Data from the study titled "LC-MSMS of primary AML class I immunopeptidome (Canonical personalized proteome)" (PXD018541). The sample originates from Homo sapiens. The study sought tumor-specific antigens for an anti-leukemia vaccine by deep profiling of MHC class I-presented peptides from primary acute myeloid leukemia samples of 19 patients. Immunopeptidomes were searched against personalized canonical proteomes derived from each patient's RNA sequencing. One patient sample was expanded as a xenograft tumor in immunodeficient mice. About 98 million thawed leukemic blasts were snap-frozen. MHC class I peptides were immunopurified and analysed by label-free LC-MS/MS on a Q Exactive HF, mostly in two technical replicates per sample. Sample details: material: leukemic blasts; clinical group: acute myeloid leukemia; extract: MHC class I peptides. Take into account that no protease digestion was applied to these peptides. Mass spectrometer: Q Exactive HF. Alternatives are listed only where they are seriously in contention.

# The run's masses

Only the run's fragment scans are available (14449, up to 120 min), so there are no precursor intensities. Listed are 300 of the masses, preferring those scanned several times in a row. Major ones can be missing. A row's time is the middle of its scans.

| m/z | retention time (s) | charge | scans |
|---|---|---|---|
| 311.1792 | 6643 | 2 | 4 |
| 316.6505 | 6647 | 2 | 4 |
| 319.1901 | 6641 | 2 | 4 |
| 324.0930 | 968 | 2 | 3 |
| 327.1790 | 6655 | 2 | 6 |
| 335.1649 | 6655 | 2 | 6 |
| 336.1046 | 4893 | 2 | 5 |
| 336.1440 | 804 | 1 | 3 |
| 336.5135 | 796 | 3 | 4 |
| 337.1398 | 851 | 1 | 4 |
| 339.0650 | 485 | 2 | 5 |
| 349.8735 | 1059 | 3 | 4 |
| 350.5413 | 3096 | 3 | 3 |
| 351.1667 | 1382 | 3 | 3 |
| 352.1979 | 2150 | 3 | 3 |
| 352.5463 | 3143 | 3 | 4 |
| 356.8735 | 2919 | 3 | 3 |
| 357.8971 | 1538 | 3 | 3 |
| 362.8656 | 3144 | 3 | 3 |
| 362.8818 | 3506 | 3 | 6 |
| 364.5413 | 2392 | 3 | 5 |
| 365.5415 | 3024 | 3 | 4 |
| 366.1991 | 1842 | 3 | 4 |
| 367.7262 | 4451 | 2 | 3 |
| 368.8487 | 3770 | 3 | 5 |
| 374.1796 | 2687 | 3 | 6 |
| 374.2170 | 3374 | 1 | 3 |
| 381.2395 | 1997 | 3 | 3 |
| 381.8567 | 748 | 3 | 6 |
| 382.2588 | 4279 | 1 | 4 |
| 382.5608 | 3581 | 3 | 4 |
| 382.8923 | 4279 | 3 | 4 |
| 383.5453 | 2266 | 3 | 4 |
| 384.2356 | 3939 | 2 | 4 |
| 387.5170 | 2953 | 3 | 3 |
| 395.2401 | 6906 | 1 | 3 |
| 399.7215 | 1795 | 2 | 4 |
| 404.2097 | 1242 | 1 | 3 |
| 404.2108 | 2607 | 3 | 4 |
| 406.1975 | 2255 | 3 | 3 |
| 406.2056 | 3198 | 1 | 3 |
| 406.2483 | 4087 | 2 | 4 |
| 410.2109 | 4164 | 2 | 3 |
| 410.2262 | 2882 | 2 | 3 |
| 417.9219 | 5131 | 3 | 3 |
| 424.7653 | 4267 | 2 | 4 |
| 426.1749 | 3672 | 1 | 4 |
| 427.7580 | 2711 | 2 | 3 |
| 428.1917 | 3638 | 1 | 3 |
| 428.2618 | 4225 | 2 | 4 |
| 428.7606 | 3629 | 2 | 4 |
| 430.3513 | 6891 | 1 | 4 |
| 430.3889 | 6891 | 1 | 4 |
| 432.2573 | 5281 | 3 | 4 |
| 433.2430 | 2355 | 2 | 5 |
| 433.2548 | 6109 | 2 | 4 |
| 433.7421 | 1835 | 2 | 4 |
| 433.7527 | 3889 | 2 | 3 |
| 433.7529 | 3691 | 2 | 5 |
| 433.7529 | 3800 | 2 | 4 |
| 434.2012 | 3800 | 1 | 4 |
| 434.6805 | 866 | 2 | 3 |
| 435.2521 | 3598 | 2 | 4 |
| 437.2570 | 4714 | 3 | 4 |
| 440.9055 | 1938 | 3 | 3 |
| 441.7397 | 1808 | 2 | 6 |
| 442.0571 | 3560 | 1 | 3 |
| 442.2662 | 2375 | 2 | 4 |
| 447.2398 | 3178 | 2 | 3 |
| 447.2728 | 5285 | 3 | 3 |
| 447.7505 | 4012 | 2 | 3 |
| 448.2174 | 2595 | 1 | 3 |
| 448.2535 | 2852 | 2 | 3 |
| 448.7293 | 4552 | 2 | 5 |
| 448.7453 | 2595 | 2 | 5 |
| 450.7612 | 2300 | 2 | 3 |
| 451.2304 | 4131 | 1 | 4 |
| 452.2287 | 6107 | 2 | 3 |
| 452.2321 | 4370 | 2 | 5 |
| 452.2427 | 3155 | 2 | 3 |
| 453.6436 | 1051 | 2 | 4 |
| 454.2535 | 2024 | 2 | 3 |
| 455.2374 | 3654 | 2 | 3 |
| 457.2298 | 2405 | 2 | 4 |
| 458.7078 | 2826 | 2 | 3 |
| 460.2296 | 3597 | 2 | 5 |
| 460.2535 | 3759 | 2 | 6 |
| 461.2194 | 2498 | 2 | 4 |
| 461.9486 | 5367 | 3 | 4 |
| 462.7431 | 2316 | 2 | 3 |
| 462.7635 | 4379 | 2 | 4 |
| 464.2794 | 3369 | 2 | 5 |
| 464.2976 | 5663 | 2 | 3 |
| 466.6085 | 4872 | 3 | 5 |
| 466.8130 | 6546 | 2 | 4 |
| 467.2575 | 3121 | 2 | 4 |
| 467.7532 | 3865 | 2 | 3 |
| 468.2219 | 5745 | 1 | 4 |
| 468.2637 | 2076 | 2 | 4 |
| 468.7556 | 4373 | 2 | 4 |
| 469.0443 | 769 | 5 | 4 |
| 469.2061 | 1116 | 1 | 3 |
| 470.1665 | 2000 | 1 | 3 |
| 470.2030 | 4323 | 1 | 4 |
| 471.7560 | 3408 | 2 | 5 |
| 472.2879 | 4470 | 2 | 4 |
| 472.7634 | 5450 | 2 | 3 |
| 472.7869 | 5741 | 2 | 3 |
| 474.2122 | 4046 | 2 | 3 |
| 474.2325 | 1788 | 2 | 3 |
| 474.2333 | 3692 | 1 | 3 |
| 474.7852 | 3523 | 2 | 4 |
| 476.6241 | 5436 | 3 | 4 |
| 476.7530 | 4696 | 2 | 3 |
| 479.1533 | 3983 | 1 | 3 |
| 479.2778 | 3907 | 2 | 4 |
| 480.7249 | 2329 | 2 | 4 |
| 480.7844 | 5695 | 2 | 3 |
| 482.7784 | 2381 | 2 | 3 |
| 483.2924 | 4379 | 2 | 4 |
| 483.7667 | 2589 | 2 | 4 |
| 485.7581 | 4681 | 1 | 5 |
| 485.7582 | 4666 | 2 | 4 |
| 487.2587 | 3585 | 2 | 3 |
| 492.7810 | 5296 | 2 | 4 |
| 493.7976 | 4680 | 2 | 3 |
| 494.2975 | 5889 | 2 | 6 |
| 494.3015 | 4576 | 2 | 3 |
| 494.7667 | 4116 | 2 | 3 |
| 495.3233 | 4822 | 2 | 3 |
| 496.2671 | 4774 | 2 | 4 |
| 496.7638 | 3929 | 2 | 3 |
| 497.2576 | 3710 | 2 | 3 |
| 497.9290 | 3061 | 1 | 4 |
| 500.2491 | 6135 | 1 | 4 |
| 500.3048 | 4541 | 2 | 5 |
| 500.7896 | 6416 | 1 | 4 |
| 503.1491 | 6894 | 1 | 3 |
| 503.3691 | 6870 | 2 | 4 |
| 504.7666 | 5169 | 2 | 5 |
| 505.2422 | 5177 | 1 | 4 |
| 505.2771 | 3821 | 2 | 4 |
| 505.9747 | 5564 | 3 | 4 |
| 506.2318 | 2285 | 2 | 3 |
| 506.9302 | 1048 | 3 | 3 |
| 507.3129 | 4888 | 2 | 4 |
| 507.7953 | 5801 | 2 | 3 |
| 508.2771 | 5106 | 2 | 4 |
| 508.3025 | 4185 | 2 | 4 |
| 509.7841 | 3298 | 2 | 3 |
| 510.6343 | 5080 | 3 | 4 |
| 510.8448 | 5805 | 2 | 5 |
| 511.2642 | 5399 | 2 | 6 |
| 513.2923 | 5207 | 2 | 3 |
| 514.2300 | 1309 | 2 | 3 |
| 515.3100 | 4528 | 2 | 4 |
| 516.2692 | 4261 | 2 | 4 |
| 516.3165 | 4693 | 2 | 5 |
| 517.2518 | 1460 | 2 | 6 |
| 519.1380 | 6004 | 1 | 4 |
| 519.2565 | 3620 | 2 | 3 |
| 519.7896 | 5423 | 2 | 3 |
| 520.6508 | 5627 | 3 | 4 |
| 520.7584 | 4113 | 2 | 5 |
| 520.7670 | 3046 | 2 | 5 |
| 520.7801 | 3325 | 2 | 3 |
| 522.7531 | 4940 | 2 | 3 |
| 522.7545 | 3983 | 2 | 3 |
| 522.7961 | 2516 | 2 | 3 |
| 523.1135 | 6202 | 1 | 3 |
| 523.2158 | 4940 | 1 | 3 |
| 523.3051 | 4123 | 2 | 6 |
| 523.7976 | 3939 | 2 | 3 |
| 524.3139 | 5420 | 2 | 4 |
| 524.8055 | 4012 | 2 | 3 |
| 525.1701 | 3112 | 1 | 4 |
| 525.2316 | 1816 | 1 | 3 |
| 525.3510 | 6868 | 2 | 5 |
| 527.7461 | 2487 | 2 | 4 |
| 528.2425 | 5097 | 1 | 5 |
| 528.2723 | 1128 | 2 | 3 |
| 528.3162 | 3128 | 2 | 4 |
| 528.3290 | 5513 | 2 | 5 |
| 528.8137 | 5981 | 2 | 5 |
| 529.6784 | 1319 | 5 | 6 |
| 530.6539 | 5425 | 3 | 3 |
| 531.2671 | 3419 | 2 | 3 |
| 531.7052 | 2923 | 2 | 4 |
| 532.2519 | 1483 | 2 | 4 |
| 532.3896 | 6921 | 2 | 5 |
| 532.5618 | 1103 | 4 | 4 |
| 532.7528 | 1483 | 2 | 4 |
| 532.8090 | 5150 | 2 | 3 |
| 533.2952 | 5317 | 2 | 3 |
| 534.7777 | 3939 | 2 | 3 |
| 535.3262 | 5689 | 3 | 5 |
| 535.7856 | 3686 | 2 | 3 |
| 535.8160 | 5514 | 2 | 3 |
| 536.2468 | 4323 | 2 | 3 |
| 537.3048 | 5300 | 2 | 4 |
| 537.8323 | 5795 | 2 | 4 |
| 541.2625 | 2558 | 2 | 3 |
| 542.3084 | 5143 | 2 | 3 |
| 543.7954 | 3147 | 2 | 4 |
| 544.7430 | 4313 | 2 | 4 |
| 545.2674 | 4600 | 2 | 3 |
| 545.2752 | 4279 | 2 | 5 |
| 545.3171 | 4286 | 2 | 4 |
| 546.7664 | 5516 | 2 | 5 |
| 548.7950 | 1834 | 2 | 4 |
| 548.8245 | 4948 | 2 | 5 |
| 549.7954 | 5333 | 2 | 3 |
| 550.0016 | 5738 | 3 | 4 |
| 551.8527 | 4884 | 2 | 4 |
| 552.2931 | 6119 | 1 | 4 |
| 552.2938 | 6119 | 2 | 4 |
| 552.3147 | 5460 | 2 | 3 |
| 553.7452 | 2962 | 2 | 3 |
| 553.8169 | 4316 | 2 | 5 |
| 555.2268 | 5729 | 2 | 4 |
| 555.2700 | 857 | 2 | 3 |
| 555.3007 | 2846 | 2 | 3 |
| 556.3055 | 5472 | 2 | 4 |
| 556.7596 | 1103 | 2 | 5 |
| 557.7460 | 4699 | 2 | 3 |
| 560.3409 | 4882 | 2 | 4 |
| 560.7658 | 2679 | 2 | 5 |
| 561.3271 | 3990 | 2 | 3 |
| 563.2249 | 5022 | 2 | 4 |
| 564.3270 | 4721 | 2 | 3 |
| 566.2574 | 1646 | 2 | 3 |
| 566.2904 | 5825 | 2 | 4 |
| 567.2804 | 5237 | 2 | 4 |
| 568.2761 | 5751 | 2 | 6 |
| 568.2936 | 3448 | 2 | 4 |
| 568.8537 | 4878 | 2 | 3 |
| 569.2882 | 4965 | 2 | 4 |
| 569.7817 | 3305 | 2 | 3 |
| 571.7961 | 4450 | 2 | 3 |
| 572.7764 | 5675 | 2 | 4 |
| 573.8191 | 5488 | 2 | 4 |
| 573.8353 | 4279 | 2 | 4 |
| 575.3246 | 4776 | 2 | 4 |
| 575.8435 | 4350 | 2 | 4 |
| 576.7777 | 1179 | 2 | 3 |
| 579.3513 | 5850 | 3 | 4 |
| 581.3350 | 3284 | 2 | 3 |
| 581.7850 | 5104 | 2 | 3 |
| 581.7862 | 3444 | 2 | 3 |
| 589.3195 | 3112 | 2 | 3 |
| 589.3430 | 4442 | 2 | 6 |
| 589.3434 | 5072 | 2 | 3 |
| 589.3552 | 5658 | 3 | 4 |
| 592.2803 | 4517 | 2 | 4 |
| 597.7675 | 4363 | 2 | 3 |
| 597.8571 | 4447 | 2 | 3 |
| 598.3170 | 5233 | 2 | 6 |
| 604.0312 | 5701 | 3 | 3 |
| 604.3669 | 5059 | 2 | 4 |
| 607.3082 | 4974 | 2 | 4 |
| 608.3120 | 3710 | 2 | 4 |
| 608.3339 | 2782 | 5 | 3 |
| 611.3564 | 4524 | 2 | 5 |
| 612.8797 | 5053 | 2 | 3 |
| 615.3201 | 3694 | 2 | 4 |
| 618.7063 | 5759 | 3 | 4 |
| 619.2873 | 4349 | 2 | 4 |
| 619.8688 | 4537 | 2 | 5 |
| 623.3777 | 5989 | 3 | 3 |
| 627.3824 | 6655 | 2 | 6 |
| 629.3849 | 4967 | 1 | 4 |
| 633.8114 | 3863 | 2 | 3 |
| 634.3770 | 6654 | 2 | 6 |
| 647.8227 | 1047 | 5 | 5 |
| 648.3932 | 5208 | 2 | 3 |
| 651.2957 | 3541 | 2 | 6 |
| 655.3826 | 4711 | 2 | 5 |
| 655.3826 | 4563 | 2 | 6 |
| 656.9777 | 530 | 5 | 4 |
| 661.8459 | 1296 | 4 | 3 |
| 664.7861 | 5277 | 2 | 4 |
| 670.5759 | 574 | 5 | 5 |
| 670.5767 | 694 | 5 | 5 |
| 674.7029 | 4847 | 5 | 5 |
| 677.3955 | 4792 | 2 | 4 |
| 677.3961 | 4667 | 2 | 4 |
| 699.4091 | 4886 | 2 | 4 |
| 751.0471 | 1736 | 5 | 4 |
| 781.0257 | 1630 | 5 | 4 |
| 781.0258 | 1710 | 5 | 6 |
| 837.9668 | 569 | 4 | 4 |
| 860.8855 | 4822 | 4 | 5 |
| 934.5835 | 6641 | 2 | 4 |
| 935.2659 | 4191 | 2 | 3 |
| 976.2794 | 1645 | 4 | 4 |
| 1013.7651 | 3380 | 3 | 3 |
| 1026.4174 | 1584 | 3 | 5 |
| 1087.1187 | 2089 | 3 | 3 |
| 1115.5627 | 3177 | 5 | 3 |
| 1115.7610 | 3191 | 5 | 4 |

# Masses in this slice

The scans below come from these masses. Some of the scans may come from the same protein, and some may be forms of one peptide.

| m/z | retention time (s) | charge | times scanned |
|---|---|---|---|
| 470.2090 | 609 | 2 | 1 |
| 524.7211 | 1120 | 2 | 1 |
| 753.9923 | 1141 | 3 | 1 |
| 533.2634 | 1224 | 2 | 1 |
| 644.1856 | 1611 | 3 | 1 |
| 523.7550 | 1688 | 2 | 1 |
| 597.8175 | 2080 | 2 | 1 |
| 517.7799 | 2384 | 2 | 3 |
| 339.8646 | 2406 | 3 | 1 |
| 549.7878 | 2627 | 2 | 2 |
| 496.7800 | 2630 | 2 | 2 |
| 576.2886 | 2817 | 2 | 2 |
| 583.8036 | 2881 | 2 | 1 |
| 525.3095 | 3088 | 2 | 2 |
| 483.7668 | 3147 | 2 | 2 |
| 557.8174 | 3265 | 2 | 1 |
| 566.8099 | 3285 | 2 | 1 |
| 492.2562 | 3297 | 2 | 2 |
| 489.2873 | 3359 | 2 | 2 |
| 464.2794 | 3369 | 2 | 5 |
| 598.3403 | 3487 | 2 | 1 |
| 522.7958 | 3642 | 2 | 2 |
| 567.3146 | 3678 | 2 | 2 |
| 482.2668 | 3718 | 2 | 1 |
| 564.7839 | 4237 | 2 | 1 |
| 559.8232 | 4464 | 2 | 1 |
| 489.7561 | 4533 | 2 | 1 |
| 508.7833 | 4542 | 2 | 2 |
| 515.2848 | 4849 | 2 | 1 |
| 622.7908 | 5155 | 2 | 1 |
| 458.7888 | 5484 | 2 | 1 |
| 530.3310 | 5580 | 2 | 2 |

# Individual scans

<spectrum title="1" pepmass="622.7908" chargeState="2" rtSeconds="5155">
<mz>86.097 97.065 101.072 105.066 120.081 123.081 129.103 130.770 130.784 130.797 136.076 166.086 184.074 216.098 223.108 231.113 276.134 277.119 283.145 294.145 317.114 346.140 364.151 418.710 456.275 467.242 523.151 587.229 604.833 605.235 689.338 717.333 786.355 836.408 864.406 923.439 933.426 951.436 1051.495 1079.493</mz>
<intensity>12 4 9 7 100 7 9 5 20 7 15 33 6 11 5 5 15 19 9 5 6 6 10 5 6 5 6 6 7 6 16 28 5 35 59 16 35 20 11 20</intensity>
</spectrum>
Fragment assignments: {"y1+": 166.086, "y2+": 294.145, "b3+": 467.242, "b5+": 717.333, "b6+": 864.406, "b7+": 951.436, "b8+": 1079.493, "y2-H2O+": 276.134, "y2-NH3+": 277.119, "y3-NH3+": 364.151, "b7-H2O+": 933.426, "a2+": 283.145, "a5+": 689.338, "a6+": 836.408, "a7+": 923.439, "a8+": 1051.495, "int. SQ": 216.098, "imm Q": 101.072, "imm F": 120.081, "imm Y": 136.076}
Ranked matches:
1) FYRSYFSQF 0.99
Source protein: PX domain-containing protein kinase-like protein (PXK, Q7Z7A4)

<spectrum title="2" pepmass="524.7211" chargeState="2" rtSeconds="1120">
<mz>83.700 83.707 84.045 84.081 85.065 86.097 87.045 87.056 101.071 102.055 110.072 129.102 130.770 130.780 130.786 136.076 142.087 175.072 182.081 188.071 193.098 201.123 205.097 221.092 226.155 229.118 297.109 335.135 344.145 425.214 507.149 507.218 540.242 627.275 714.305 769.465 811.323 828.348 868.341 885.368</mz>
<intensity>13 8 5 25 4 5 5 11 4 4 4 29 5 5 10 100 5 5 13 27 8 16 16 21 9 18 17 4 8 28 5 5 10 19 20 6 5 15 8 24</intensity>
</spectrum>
Fragment assignments: {"y1+": 182.081, "y3+": 425.214, "y4+": 540.242, "y5+": 627.275, "y6+": 714.305, "y7+": 828.348, "y8+": 885.368, "b2+": 221.092, "b3+": 335.135, "y7-NH3+": 811.323, "y8-NH3+": 868.341, "a2+": 193.098, "int. SS": 175.072, "imm N": 87.056, "imm Y": 136.076}
Ranked matches:
1) YGNSSDSRY 0.99
Source protein: Selenoprotein K (SELENOK, Q9Y6D0)

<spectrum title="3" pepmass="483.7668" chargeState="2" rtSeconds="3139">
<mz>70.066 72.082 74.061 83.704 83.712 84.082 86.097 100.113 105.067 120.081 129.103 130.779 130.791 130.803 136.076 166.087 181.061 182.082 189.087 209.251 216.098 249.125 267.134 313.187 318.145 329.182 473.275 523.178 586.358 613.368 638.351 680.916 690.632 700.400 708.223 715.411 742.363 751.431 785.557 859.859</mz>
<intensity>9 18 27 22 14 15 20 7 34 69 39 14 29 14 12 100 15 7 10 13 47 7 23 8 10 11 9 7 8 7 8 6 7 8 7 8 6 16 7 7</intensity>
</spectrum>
Fragment assignments: {"y1+": 166.087, "y2+": 267.134, "y6+": 638.351, "y7+": 751.431, "b2+": 216.098, "b3+": 329.182, "b6+": 613.368, "b7+": 700.400, "y2-H2O+": 249.125, "int. ST": 189.087, "imm V": 72.082, "imm T": 74.061, "imm K-NH3": 84.082, "imm L/I": 86.097, "imm F": 120.081}
Ranked matches:
1) SQLKGVSTF 0.99
Source protein: DNA mismatch repair protein Msh2 (MSH2, P43246)

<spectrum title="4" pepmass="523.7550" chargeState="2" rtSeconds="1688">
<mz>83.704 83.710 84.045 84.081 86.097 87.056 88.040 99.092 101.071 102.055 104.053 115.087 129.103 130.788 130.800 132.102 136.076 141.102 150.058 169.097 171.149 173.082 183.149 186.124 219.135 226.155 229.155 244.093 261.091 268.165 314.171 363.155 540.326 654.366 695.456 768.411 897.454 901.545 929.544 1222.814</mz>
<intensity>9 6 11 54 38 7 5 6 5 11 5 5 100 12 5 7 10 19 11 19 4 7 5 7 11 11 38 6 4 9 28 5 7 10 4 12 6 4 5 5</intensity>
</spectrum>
Fragment assignments: {"y1+": 150.058, "b5+": 540.326, "b6+": 654.366, "b7+": 768.411, "b8+": 897.454, "y2-H2O+": 261.091, "imm E-H2O": 84.045, "imm L/I": 86.097, "imm N": 87.056, "imm Q": 101.071, "imm E": 102.055, "imm M": 104.053}
Ranked matches:
1) AQRAINNEM 0.99
Source protein: Engulfment and cell motility protein 1 (ELMO1, Q92556)

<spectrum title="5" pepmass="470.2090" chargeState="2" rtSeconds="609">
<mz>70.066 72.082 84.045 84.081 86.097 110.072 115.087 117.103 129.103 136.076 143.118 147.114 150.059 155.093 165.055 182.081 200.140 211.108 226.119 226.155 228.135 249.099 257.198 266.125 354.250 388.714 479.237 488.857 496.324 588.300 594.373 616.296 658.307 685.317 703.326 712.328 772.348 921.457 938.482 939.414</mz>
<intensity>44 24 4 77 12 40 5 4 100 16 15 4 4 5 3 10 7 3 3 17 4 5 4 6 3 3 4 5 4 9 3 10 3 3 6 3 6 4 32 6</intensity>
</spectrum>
Fragment assignments: {"y1+": 150.059, "b2+": 266.125, "b5+": 479.237, "b6+": 616.296, "b7+": 703.326, "b2-NH3+": 249.099, "b7-H2O+": 685.317, "b8-H2O+": 772.348, "a6+": 588.300, "precursor+": 939.414, "imm V": 72.082, "imm Q-NH3": 84.045, "imm H": 110.072}
Ranked matches:
1) HQVGGHSSM 0.99
Source protein: Inositol hexakisphosphate kinase 1 (IP6K1, Q92551)

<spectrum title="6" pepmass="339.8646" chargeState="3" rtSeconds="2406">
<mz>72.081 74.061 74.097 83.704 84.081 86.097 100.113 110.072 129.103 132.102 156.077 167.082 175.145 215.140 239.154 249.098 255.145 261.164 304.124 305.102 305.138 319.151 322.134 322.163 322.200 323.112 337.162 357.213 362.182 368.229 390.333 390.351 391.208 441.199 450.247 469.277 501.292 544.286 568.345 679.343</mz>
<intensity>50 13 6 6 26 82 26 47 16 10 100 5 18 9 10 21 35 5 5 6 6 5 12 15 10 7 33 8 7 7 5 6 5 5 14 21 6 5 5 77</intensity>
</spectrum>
Fragment assignments: {"y1+": 156.077, "y2+": 255.145, "y3+": 368.229, "y4+": 469.277, "y5+": 568.345, "b3+": 337.162, "b4+": 450.247, "b3-H2O+": 319.151, "int. TI": 215.140, "imm V": 72.081, "imm T": 74.061, "imm L/I": 86.097, "imm H": 110.072}
Ranked matches:
1) AQHIVTIVH 0.99
Source protein: Thyroid hormone receptor-associated protein 3 (THRAP3, Q9Y2W1)

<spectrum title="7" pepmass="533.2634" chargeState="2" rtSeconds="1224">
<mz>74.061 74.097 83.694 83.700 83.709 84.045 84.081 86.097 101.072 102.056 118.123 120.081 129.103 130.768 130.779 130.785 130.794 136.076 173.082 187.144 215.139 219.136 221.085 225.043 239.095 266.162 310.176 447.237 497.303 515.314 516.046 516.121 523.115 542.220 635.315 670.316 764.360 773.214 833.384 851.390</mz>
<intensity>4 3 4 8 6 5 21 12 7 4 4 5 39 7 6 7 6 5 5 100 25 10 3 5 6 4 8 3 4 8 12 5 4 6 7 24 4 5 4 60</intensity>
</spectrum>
Fragment assignments: {"y2+": 310.176, "y3+": 447.237, "y5+": 635.315, "y6+": 764.360, "y7+": 851.390, "b2+": 215.139, "y7-H2O+": 833.384, "a1+": 74.061, "a2+": 187.144, "int. HK": 266.162, "imm E-H2O": 84.045, "imm K-NH3": 84.081, "imm L/I": 86.097, "imm E": 102.056, "imm Y": 136.076}
Ranked matches:
1) TLSESTHKY 0.99
Source protein: Conserved oligomeric Golgi complex subunit 2 (COG2, Q14746)

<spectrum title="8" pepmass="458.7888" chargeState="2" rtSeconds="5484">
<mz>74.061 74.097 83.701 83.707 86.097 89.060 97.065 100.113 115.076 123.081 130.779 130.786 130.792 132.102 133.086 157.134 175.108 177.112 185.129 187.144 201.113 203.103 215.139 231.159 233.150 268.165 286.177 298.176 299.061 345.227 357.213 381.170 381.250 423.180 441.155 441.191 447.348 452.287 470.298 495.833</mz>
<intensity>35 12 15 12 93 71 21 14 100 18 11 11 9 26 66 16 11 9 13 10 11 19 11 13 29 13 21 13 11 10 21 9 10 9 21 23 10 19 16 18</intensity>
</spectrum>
Fragment assignments: {"y1+": 132.102, "y2+": 233.150, "b2+": 185.129, "b3+": 286.177, "b5+": 470.298, "y2-H2O+": 215.139, "b3-H2O+": 268.165, "b4-H2O+": 381.250, "b5-H2O+": 452.287, "a2+": 157.134, "int. ATLA": 357.213, "imm T": 74.061, "imm L/I": 86.097}
Ranked matches:
1) IATLAITTL 0.99
Source protein: Coatomer subunit gamma-1 (COPG1, Q9Y678) (or a close relative)

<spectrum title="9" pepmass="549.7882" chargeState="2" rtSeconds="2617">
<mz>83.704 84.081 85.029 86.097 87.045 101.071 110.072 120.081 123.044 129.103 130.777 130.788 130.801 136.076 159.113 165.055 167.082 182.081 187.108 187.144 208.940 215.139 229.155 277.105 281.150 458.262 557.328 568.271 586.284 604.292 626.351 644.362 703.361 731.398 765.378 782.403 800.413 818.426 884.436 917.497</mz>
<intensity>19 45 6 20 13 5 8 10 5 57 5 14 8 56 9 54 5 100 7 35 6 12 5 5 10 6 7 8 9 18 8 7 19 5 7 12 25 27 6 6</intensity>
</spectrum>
Fragment assignments: {"y1+": 182.081, "y2+": 281.150, "y8+": 884.436, "b2+": 215.139, "b4+": 458.262, "b5+": 557.328, "b6+": 644.362, "b7+": 731.398, "b8+": 818.426, "b9+": 917.497, "b6-H2O+": 626.351, "b8-H2O+": 800.413, "a2+": 187.144, "int. VS-CO": 159.113, "int. VS": 187.108, "imm K-NH3": 84.081, "imm L/I": 86.097, "imm Y": 136.076}
Ranked matches:
1) TIKDVSSSVY 0.99
Source protein: Mast/stem cell growth factor receptor Kit (KIT, P10721)

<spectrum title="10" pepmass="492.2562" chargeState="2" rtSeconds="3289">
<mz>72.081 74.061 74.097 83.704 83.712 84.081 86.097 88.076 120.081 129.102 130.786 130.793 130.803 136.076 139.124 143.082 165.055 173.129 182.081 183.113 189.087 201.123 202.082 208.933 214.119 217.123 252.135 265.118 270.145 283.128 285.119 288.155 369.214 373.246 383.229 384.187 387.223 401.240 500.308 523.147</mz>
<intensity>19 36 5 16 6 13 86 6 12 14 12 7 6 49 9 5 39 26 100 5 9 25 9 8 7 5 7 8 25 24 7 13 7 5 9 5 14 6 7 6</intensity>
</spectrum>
Fragment assignments: {"y1+": 182.081, "y2+": 283.128, "b2+": 201.123, "b3+": 288.155, "b4+": 401.240, "b5+": 500.308, "y2-H2O+": 265.118, "b2-H2O+": 183.113, "b3-H2O+": 270.145, "b4-H2O+": 383.229, "a2+": 173.129, "a4+": 373.246, "int. ST": 189.087, "int. NS": 202.082, "int. VN": 214.119, "int. SSIV": 387.223, "imm V": 72.081, "imm T": 74.061, "imm L/I": 86.097, "imm Y": 136.076}
Ranked matches:
1) ISSIVNSTY 0.99
Source protein: DNA-binding protein SATB1 (SATB1, Q01826) (or a close relative)

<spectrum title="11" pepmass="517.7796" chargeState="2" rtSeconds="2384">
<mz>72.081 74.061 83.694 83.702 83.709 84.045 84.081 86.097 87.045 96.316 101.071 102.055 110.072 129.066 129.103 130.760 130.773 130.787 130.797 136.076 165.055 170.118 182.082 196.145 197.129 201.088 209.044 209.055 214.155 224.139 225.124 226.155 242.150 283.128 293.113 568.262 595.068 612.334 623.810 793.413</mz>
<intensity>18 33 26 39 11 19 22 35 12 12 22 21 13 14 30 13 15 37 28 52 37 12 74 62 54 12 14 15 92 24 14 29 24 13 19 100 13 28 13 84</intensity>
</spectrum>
Fragment assignments: {"y1+": 182.082, "y2+": 283.128, "y5+": 568.262, "y7+": 793.413, "b2+": 242.150, "b2-H2O+": 224.139, "b2-NH3+": 225.124, "a1+": 101.071, "a2+": 214.155, "int. PK": 226.155, "int. PKPTST": 612.334, "imm T": 74.061, "imm Q-NH3": 84.045, "imm K-NH3": 84.081, "imm L/I": 86.097, "imm Y": 136.076}
Ranked matches:
1) QLPKPTSTY 0.99
Source protein: Spermatogenesis-defective protein 39 homolog (VIPAS39, Q9H9C1)

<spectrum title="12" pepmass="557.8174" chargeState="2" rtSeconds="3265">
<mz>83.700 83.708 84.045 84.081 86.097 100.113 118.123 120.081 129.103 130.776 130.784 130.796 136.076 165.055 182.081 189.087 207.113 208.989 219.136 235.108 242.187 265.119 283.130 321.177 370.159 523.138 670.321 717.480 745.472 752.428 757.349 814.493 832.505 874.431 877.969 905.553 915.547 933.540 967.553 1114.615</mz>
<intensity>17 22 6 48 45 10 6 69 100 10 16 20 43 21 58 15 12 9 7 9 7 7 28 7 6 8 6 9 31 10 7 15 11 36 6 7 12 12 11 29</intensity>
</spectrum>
Fragment assignments: {"y1+": 182.081, "y2+": 283.130, "y3+": 370.159, "y6+": 752.428, "y8+": 967.553, "b2+": 235.108, "b6+": 745.472, "b7+": 832.505, "b8+": 933.540, "y2-H2O+": 265.119, "b7-H2O+": 814.493, "b8-H2O+": 915.547, "a2+": 207.113, "a6+": 717.480, "a8+": 905.553, "int. ST": 189.087, "imm K-NH3": 84.081, "imm L/I": 86.097, "imm F": 120.081, "imm Y": 136.076}
Ranked matches:
1) FSKRLLSTY 0.99
Source protein: Exocyst complex component 7 (EXOC7, Q9UPT5)

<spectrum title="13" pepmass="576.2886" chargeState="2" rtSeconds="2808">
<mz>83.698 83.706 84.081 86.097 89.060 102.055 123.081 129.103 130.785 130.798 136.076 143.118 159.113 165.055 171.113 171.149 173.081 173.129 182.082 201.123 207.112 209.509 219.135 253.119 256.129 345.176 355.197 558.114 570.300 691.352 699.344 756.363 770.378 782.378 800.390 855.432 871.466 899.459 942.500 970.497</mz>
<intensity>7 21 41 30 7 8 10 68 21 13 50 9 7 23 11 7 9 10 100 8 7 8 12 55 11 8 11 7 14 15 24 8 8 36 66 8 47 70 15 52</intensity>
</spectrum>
Fragment assignments: {"y1+": 182.082, "y2+": 253.119, "b5+": 570.300, "b6+": 699.344, "b7+": 800.390, "b8+": 899.459, "b9+": 970.497, "b7-H2O+": 782.378, "a8+": 871.466, "a9+": 942.500, "int. VA-CO": 143.118, "int. VA": 171.113, "int. TV-CO": 173.129, "int. TV": 201.123, "imm L/I": 86.097, "imm E": 102.055, "imm Y": 136.076}
Ranked matches:
1) GQRLDETVAY 0.99
Source protein: Rho GTPase-activating protein 25 (ARHGAP25, P42331)

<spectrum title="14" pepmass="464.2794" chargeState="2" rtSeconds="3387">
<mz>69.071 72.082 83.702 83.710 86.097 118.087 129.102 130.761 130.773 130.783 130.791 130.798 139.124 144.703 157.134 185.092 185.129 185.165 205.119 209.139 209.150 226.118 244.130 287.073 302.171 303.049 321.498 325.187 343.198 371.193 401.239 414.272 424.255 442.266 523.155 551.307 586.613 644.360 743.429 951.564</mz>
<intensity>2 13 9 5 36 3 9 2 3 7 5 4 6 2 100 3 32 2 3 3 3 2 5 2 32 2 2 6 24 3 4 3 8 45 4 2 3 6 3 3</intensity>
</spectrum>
Fragment assignments: {"y1+": 118.087, "y2+": 205.119, "y3+": 302.171, "y4+": 401.239, "y6+": 644.360, "y7+": 743.429, "b2+": 185.129, "a2+": 157.134, "int. PS": 185.092, "int. DK": 244.130, "int. VDK": 343.198, "int. VDKV": 442.266, "imm V": 72.082, "imm L/I": 86.097}
Ranked matches:
1) AIVDKVPSV 0.99
Source protein: Coatomer subunit gamma-1 (COPG1, Q9Y678)

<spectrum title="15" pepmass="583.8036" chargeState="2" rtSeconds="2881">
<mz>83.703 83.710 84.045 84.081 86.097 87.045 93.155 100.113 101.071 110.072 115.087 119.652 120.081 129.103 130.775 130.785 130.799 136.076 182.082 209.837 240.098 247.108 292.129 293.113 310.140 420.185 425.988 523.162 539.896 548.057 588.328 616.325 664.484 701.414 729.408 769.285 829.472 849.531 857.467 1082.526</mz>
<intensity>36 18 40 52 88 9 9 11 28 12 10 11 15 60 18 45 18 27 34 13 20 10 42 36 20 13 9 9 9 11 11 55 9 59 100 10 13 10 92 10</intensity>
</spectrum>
Fragment assignments: {"y1+": 182.082, "y2+": 310.140, "b5+": 616.325, "b6+": 729.408, "b7+": 857.467, "y2-H2O+": 292.129, "y2-NH3+": 293.113, "y3-H2O+": 420.185, "a5+": 588.328, "a6+": 701.414, "a7+": 829.472, "imm Q-NH3": 84.045, "imm L/I": 86.097, "imm Q": 101.071, "imm Y": 136.076}
Ranked matches:
1) ISRQMIQQY 0.99
Source protein: Chromodomain-helicase-DNA-binding protein 6 (CHD6, Q8TD26) (or a close relative)

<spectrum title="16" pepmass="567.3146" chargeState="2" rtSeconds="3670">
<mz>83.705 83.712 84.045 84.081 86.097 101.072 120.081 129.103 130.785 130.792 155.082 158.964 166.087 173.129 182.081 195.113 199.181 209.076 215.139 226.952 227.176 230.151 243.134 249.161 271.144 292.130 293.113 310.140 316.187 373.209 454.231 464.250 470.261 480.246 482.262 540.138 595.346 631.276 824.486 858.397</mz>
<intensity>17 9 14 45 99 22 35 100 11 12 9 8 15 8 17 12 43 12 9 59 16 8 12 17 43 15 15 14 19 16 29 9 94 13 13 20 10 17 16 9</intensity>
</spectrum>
Fragment assignments: {"y1+": 182.081, "y2+": 310.140, "b4+": 482.262, "b5+": 595.346, "b7+": 824.486, "y2-H2O+": 292.130, "y2-NH3+": 293.113, "b4-H2O+": 464.250, "a1+": 84.045, "imm K-NH3": 84.081, "imm L/I": 86.097, "imm Q": 101.072}
Ranked matches:
1) [Gln->pyro-Glu]-QLKELTKQY 0.90
Source protein: 26S proteasome regulatory subunit 10B (PSMC6, P62333)

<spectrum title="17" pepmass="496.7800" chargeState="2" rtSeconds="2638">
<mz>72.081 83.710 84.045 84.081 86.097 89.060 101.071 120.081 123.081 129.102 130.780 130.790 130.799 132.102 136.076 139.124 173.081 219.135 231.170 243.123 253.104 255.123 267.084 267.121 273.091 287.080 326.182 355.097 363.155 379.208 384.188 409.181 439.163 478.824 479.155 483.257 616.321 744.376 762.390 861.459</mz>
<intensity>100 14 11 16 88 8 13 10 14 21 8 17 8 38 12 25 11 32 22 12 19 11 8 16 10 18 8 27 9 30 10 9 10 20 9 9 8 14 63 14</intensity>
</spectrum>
Fragment assignments: {"y1+": 132.102, "y2+": 231.170, "b3+": 379.208, "b7+": 762.390, "b8+": 861.459, "b6-H2O+": 616.321, "b7-H2O+": 744.376, "int. PGTQ": 384.188, "int. PGTQV": 483.257, "imm V": 72.081, "imm Q-NH3": 84.045, "imm L/I": 86.097, "imm Q": 101.071}
Ranked matches:
1) IQHPGTQVL 0.90
Source protein: E3 ubiquitin-protein ligase UBR4 (UBR4, Q5T4S7)

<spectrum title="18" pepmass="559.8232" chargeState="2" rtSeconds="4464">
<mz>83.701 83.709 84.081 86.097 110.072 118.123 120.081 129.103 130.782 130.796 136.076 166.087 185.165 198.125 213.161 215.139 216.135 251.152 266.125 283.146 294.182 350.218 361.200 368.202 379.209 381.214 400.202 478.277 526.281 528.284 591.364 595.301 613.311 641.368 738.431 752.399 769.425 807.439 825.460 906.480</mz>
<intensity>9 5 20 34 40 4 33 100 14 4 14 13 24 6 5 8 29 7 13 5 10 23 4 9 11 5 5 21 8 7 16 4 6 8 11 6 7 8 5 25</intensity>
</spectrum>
Fragment assignments: {"y1+": 166.087, "y2+": 294.182, "y3+": 381.214, "y4+": 528.284, "y5+": 641.368, "y6+": 769.425, "y7+": 906.480, "b2+": 213.161, "b3+": 350.218, "b4+": 478.277, "b5+": 591.364, "b6+": 738.431, "b7+": 825.460, "y6-NH3+": 752.399, "a2+": 185.165, "int. SK-H2O": 198.125, "int. SK": 216.135, "int. LH": 251.152, "int. HQ": 266.125, "int. LHQ": 379.209, "int. HQIF": 526.281, "imm K-NH3": 84.081, "imm L/I": 86.097, "imm H": 110.072, "imm F": 120.081}
Ranked matches:
1) VLHQIFSKF 0.99
Source protein: Polypyrimidine tract-binding protein 1 (PTBP1, P26599) (or a close relative)

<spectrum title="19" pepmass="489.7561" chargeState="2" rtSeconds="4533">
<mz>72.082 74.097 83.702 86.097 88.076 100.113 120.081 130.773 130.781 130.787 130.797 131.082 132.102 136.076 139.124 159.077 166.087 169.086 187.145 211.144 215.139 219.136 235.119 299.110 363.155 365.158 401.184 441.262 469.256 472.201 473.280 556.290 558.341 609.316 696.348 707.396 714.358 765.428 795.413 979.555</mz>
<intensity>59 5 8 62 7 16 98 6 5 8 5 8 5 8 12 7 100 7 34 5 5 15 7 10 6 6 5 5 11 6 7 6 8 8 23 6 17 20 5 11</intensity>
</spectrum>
Fragment assignments: {"y1+": 166.087, "b4+": 469.256, "b5+": 556.290, "b7+": 714.358, "b6-H2O+": 609.316, "b7-H2O+": 696.348, "b8-H2O+": 795.413, "a4+": 441.262, "int. SA-CO": 131.082, "int. SA": 159.077, "imm V": 72.082, "imm L/I": 86.097, "imm F": 120.081}
Ranked matches:
1) FALHSASVF 0.99
Source protein: Angio-associated migratory cell protein (AAMP, Q13685)

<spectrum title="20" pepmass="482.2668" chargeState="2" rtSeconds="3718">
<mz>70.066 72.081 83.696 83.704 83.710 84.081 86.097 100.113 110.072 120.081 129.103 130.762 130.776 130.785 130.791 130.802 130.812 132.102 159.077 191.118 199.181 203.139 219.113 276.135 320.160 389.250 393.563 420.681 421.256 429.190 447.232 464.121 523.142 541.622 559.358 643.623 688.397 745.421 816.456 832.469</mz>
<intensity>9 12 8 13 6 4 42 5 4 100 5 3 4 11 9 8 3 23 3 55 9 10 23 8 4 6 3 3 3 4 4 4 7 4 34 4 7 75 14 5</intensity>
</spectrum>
Fragment assignments: {"y1+": 132.102, "y3+": 389.250, "y5+": 559.358, "y6+": 688.397, "y7+": 745.421, "y8+": 816.456, "b2+": 219.113, "b3+": 276.135, "a2+": 191.118, "imm L/I": 86.097, "imm F": 120.081}
Ranked matches:
1) FAGEGLRTL 0.99
Source protein: Probable phospholipid-transporting ATPase IM (ATP8B4, Q8TF62)

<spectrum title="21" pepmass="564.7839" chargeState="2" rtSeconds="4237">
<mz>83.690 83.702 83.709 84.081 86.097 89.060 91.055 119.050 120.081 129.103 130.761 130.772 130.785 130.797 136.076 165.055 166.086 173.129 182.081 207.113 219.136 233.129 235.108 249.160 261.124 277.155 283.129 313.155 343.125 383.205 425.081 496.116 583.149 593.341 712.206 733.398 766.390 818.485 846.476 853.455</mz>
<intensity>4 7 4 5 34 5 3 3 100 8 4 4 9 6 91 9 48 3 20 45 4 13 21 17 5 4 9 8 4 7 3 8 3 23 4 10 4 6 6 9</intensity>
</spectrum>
Fragment assignments: no assignments
Ranked matches: no peptide assigned

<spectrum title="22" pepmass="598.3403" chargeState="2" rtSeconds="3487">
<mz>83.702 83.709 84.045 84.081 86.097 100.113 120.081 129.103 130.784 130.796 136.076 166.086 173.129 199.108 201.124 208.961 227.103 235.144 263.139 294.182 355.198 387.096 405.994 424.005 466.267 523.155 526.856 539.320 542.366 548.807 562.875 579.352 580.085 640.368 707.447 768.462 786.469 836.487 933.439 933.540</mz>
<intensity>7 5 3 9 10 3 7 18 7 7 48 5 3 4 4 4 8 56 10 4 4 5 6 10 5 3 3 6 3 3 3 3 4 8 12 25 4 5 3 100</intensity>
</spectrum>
Fragment assignments: {"y1+": 166.086, "y2+": 294.182, "y4+": 466.267, "y5+": 579.352, "y6+": 707.447, "y7+": 836.487, "y8+": 933.540, "y9++": 548.807, "b2+": 263.139, "a2+": 235.144, "int. PE-CO": 199.108, "int. PE": 227.103, "int. PEK": 355.198, "int. PEKLA": 539.320, "int. PEKLAT": 640.368, "imm E-H2O": 84.045, "imm K-NH3": 84.081, "imm L/I": 86.097, "imm F": 120.081, "imm Y": 136.076}
Ranked matches:
1) VYPEKLATKF 0.99
Source protein: Proteasome adapter and scaffold protein ECM29 (ECPAS, Q5VYK3)

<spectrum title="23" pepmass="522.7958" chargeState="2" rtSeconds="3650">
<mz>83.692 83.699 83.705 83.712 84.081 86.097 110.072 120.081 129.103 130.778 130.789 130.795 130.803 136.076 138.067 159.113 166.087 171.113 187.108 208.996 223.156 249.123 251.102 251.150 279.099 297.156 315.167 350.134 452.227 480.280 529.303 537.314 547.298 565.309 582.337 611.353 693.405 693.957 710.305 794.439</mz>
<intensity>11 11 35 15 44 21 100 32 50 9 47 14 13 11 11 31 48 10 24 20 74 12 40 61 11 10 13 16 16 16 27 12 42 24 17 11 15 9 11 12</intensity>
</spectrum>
Fragment assignments: {"y1+": 166.087, "y4+": 480.280, "y7+": 794.439, "b2+": 251.150, "b4+": 452.227, "b5+": 565.309, "b6+": 693.405, "b5-H2O+": 547.298, "a2+": 223.156, "a5+": 537.314, "int. SV-CO": 159.113, "int. SV": 187.108, "int. INS-H2O": 297.156, "int. INS": 315.167, "imm K-NH3": 84.081, "imm L/I": 86.097, "imm H": 110.072, "imm F": 120.081}
Ranked matches:
1) HINSIKSVF 0.99
Source protein: Synaptosomal-associated protein 29 (SNAP29, O95721)

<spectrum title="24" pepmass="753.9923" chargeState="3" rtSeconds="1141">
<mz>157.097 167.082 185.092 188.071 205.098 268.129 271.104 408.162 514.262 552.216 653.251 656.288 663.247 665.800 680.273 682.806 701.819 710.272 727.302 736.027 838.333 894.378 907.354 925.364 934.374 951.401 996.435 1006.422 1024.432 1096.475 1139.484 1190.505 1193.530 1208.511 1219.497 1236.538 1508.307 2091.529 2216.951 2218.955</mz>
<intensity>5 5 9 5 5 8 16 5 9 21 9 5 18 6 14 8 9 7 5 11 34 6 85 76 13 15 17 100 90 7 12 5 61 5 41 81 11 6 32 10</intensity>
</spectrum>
Fragment assignments: no assignments
Ranked matches: unassigned

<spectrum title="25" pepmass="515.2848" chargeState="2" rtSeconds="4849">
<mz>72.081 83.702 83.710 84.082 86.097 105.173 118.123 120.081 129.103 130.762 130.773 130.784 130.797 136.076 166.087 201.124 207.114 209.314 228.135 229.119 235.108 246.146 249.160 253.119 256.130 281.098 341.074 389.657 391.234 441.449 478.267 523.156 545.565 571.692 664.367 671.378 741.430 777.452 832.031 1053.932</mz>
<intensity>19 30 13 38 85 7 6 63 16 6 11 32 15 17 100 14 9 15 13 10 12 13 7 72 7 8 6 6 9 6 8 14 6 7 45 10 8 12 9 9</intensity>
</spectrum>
Fragment assignments: {"y1+": 166.087, "y2+": 253.119, "b3+": 391.234, "b4+": 478.267, "b6+": 664.367, "b7+": 777.452, "y2-H2O+": 235.108, "int. LS": 201.124, "imm V": 72.081, "imm K-NH3": 84.082, "imm L/I": 86.097, "imm F": 120.081, "imm Y": 136.076}
Ranked matches:
1) KYVSSVLSF 0.99
Source protein: E3 ubiquitin-protein ligase listerin (LTN1, O94822)

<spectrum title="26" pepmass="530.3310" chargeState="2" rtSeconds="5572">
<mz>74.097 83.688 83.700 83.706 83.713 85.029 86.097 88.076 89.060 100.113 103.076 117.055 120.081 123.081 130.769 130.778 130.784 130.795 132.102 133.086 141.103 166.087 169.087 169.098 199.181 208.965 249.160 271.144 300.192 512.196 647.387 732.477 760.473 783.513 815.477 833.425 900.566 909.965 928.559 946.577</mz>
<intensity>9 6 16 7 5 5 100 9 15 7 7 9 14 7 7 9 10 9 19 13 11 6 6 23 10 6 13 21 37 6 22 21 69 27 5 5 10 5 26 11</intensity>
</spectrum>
Fragment assignments: {"y1+": 132.102, "y3+": 300.192, "y7+": 783.513, "y8+": 946.577, "b5+": 647.387, "b6+": 760.473, "b8+": 928.559, "a2+": 249.160, "a6+": 732.477, "a8+": 900.566, "int. PA-CO": 141.103, "int. PA": 169.098, "imm L/I": 86.097}
Ranked matches:
1) IYTRLLPAL 0.99
Source protein: Aminoacylase-1 (ACY1, Q03154)

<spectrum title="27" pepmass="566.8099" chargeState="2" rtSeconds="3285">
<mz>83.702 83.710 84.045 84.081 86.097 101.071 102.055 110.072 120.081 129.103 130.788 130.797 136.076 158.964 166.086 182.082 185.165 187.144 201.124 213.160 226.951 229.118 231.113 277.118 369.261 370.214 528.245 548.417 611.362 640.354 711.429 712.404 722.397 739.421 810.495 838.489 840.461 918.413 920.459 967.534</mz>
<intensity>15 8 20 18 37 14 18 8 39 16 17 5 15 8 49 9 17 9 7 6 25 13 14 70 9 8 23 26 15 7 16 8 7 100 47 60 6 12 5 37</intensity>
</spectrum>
Fragment assignments: {"y1+": 166.086, "y7+": 920.459, "b2+": 213.160, "b3+": 369.261, "b5+": 611.362, "b6+": 739.421, "b6++": 370.214, "b7+": 838.489, "b8+": 967.534, "y2-H2O+": 277.118, "b6-NH3+": 722.397, "a2+": 185.165, "a6+": 711.429, "a7+": 810.495, "int. VE-CO": 201.124, "int. VE": 229.118, "imm E-H2O": 84.045, "imm L/I": 86.097, "imm Q": 101.071, "imm E": 102.055, "imm F": 120.081}
Ranked matches:
1) VLRQNQVEF 0.99
Source protein: Protein bicaudal D homolog 2 (BICD2, Q8TD16)

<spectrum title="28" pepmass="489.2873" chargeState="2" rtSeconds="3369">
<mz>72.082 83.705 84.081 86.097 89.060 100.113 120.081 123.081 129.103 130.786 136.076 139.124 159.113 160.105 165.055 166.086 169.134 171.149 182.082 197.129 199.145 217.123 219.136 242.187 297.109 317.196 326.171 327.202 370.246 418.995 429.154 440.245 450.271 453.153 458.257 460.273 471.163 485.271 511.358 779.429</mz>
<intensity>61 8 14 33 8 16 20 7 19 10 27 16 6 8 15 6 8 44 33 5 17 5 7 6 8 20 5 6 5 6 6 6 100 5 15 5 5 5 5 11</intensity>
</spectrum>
Fragment assignments: {"y1+": 182.082, "y2+": 297.109, "y7+": 779.429, "b2+": 199.145, "b5+": 511.358, "a2+": 171.149, "int. KAVA": 370.246, "imm V": 72.082, "imm K-NH3": 84.081, "imm L/I": 86.097, "imm Y": 136.076}
Ranked matches:
1) VVIKAVADY 0.95
Source protein: Constitutive coactivator of PPAR-gamma-like protein 1 (FAM120A, Q9NZB2)

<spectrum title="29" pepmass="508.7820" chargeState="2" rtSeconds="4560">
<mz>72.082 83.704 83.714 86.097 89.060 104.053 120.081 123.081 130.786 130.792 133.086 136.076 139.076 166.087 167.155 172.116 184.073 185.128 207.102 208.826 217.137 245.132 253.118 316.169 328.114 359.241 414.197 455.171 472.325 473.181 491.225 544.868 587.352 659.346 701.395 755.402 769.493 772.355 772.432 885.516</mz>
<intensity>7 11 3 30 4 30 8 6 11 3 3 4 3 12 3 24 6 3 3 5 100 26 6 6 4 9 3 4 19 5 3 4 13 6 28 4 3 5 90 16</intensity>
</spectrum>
Fragment assignments: {"y3+": 359.241, "y4+": 472.325, "y5+": 587.352, "y6+": 701.395, "y7+": 772.432, "y8+": 885.516, "b2+": 245.132, "b3+": 316.169, "y7-NH3+": 755.402, "a2+": 217.137, "int. LA": 185.128, "int. LAND": 414.197, "imm L/I": 86.097, "imm M": 104.053}
Ranked matches:
1) MLANDIARL 0.99
Source protein: EH domain-containing protein 1 (EHD1, Q9H4M9)

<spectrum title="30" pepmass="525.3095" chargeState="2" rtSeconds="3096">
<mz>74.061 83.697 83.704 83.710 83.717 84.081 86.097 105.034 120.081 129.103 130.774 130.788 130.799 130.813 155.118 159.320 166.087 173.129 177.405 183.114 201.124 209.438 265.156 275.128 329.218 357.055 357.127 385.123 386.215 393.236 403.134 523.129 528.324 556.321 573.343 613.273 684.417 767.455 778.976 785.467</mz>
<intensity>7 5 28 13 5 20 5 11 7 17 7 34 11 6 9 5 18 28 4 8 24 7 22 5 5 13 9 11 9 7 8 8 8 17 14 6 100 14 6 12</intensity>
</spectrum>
Fragment assignments: {"y1+": 166.087, "y2+": 265.156, "b3+": 386.215, "b5+": 556.321, "b6+": 684.417, "b7+": 785.467, "b7++": 393.236, "b7-H2O+": 767.455, "a1+": 74.061, "a5+": 528.324, "int. KTV": 329.218, "imm K-NH3": 84.081, "imm L/I": 86.097, "imm F": 120.081}
Ranked matches:
1) TQRGLKTVF 0.99
Source protein: Ras-related C3 botulinum toxin substrate 2 (RAC2, P15153) (or a close relative)

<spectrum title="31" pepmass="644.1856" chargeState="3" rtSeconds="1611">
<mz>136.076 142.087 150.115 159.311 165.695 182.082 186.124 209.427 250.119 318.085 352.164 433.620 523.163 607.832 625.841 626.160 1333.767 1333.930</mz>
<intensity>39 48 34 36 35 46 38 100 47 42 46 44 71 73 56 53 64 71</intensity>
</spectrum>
Fragment assignments: no assignments
Ranked matches: not identified

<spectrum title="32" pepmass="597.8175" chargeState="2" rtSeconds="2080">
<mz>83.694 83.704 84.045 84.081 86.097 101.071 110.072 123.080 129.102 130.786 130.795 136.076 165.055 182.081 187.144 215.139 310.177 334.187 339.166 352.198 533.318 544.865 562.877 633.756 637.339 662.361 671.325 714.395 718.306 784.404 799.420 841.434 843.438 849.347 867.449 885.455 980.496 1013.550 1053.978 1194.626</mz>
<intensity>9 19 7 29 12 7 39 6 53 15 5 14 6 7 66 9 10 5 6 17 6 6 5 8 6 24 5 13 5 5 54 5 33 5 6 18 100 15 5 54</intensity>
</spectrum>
Fragment assignments: {"y1+": 182.081, "y2+": 310.177, "y5+": 714.395, "y6+": 843.438, "y7+": 980.496, "b2+": 215.139, "b3+": 352.198, "b5+": 637.339, "b6+": 784.404, "b7+": 885.455, "b8+": 1013.550, "b3-H2O+": 334.187, "b7-H2O+": 867.449, "a2+": 187.144, "precursor+": 1194.626, "int. RFTK": 533.318, "imm E-H2O": 84.045, "imm K-NH3": 84.081, "imm L/I": 86.097, "imm H": 110.072, "imm Y": 136.076}
Ranked matches:
1) TLHERFTKY 0.99
Source protein: Thyroid hormone receptor-associated protein 3 (THRAP3, Q9Y2W1)

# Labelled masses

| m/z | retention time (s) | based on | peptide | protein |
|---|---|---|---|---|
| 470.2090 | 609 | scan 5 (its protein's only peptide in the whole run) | HQVGGHSSM | IP6K1 (rests on one peptide) |
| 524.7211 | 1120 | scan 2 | YGNSSDSRY | SELENOK |
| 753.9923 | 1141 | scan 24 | no label | - |
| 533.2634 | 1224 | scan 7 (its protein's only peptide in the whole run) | TLSESTHKY | COG2 (rests on one peptide) |
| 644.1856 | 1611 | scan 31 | no label | - |
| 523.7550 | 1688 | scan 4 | AQRAINNEM | ELMO1 |
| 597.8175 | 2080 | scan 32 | TLHERFTKY | THRAP3 |
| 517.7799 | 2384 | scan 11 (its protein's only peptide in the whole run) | QLPKPTSTY | VIPAS39 (rests on one peptide) |
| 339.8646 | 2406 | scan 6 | AQHIVTIVH | THRAP3 |
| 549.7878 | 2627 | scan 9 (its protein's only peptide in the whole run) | TIKDVSSSVY | KIT (rests on one peptide) |
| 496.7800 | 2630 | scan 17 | IQHPGTQVL | UBR4 |
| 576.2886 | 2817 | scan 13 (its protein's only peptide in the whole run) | GQRLDETVAY | ARHGAP25 (rests on one peptide) |
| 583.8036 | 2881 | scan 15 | ISRQMIQQY | CHD6 (or a close relative) |
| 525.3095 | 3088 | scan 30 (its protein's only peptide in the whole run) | TQRGLKTVF | RAC2 (or a close relative) (rests on one peptide) |
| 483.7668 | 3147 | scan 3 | SQLKGVSTF | MSH2 |
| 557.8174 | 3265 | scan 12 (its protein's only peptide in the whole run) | FSKRLLSTY | EXOC7 (rests on one peptide) |
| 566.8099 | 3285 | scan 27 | VLRQNQVEF | BICD2 |
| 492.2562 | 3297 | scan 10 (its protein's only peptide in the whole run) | ISSIVNSTY | SATB1 (or a close relative) (rests on one peptide) |
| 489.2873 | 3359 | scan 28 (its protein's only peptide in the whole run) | VVIKAVADY | FAM120A (rests on one peptide) |
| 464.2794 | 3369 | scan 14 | AIVDKVPSV | COPG1 |
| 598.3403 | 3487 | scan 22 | VYPEKLATKF | ECPAS |
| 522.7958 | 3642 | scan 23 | HINSIKSVF | SNAP29 |
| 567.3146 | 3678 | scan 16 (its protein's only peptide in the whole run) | [Gln->pyro-Glu]-QLKELTKQY | PSMC6 (rests on one peptide) |
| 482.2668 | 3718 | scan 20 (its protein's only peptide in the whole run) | FAGEGLRTL | ATP8B4 (rests on one peptide) |
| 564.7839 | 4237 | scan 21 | no label | - |
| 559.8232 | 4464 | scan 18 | VLHQIFSKF | PTBP1 (or a close relative) |
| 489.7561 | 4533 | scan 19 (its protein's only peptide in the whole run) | FALHSASVF | AAMP (rests on one peptide) |
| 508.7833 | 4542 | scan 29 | MLANDIARL | EHD1 |
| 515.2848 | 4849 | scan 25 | KYVSSVLSF | LTN1 |
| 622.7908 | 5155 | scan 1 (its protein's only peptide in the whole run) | FYRSYFSQF | PXK (rests on one peptide) |
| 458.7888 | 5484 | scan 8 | IATLAITTL | COPG1 (or a close relative) |
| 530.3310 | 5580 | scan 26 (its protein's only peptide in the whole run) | IYTRLLPAL | ACY1 (rests on one peptide) |

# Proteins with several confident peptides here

- Scans 6 and 32: 2 peptides of Thyroid hormone receptor-associated protein 3 (THRAP3, Q9Y2W1). These scans cover residues 628-636 and 649-657 of its 955 residues.
- Scans 8 and 14: 2 peptides of Coatomer subunit gamma-1 (COPG1, Q9Y678). These scans cover residues 147-155 and 340-348 of its 874 residues. 1 of the peptides could also come from a close relative.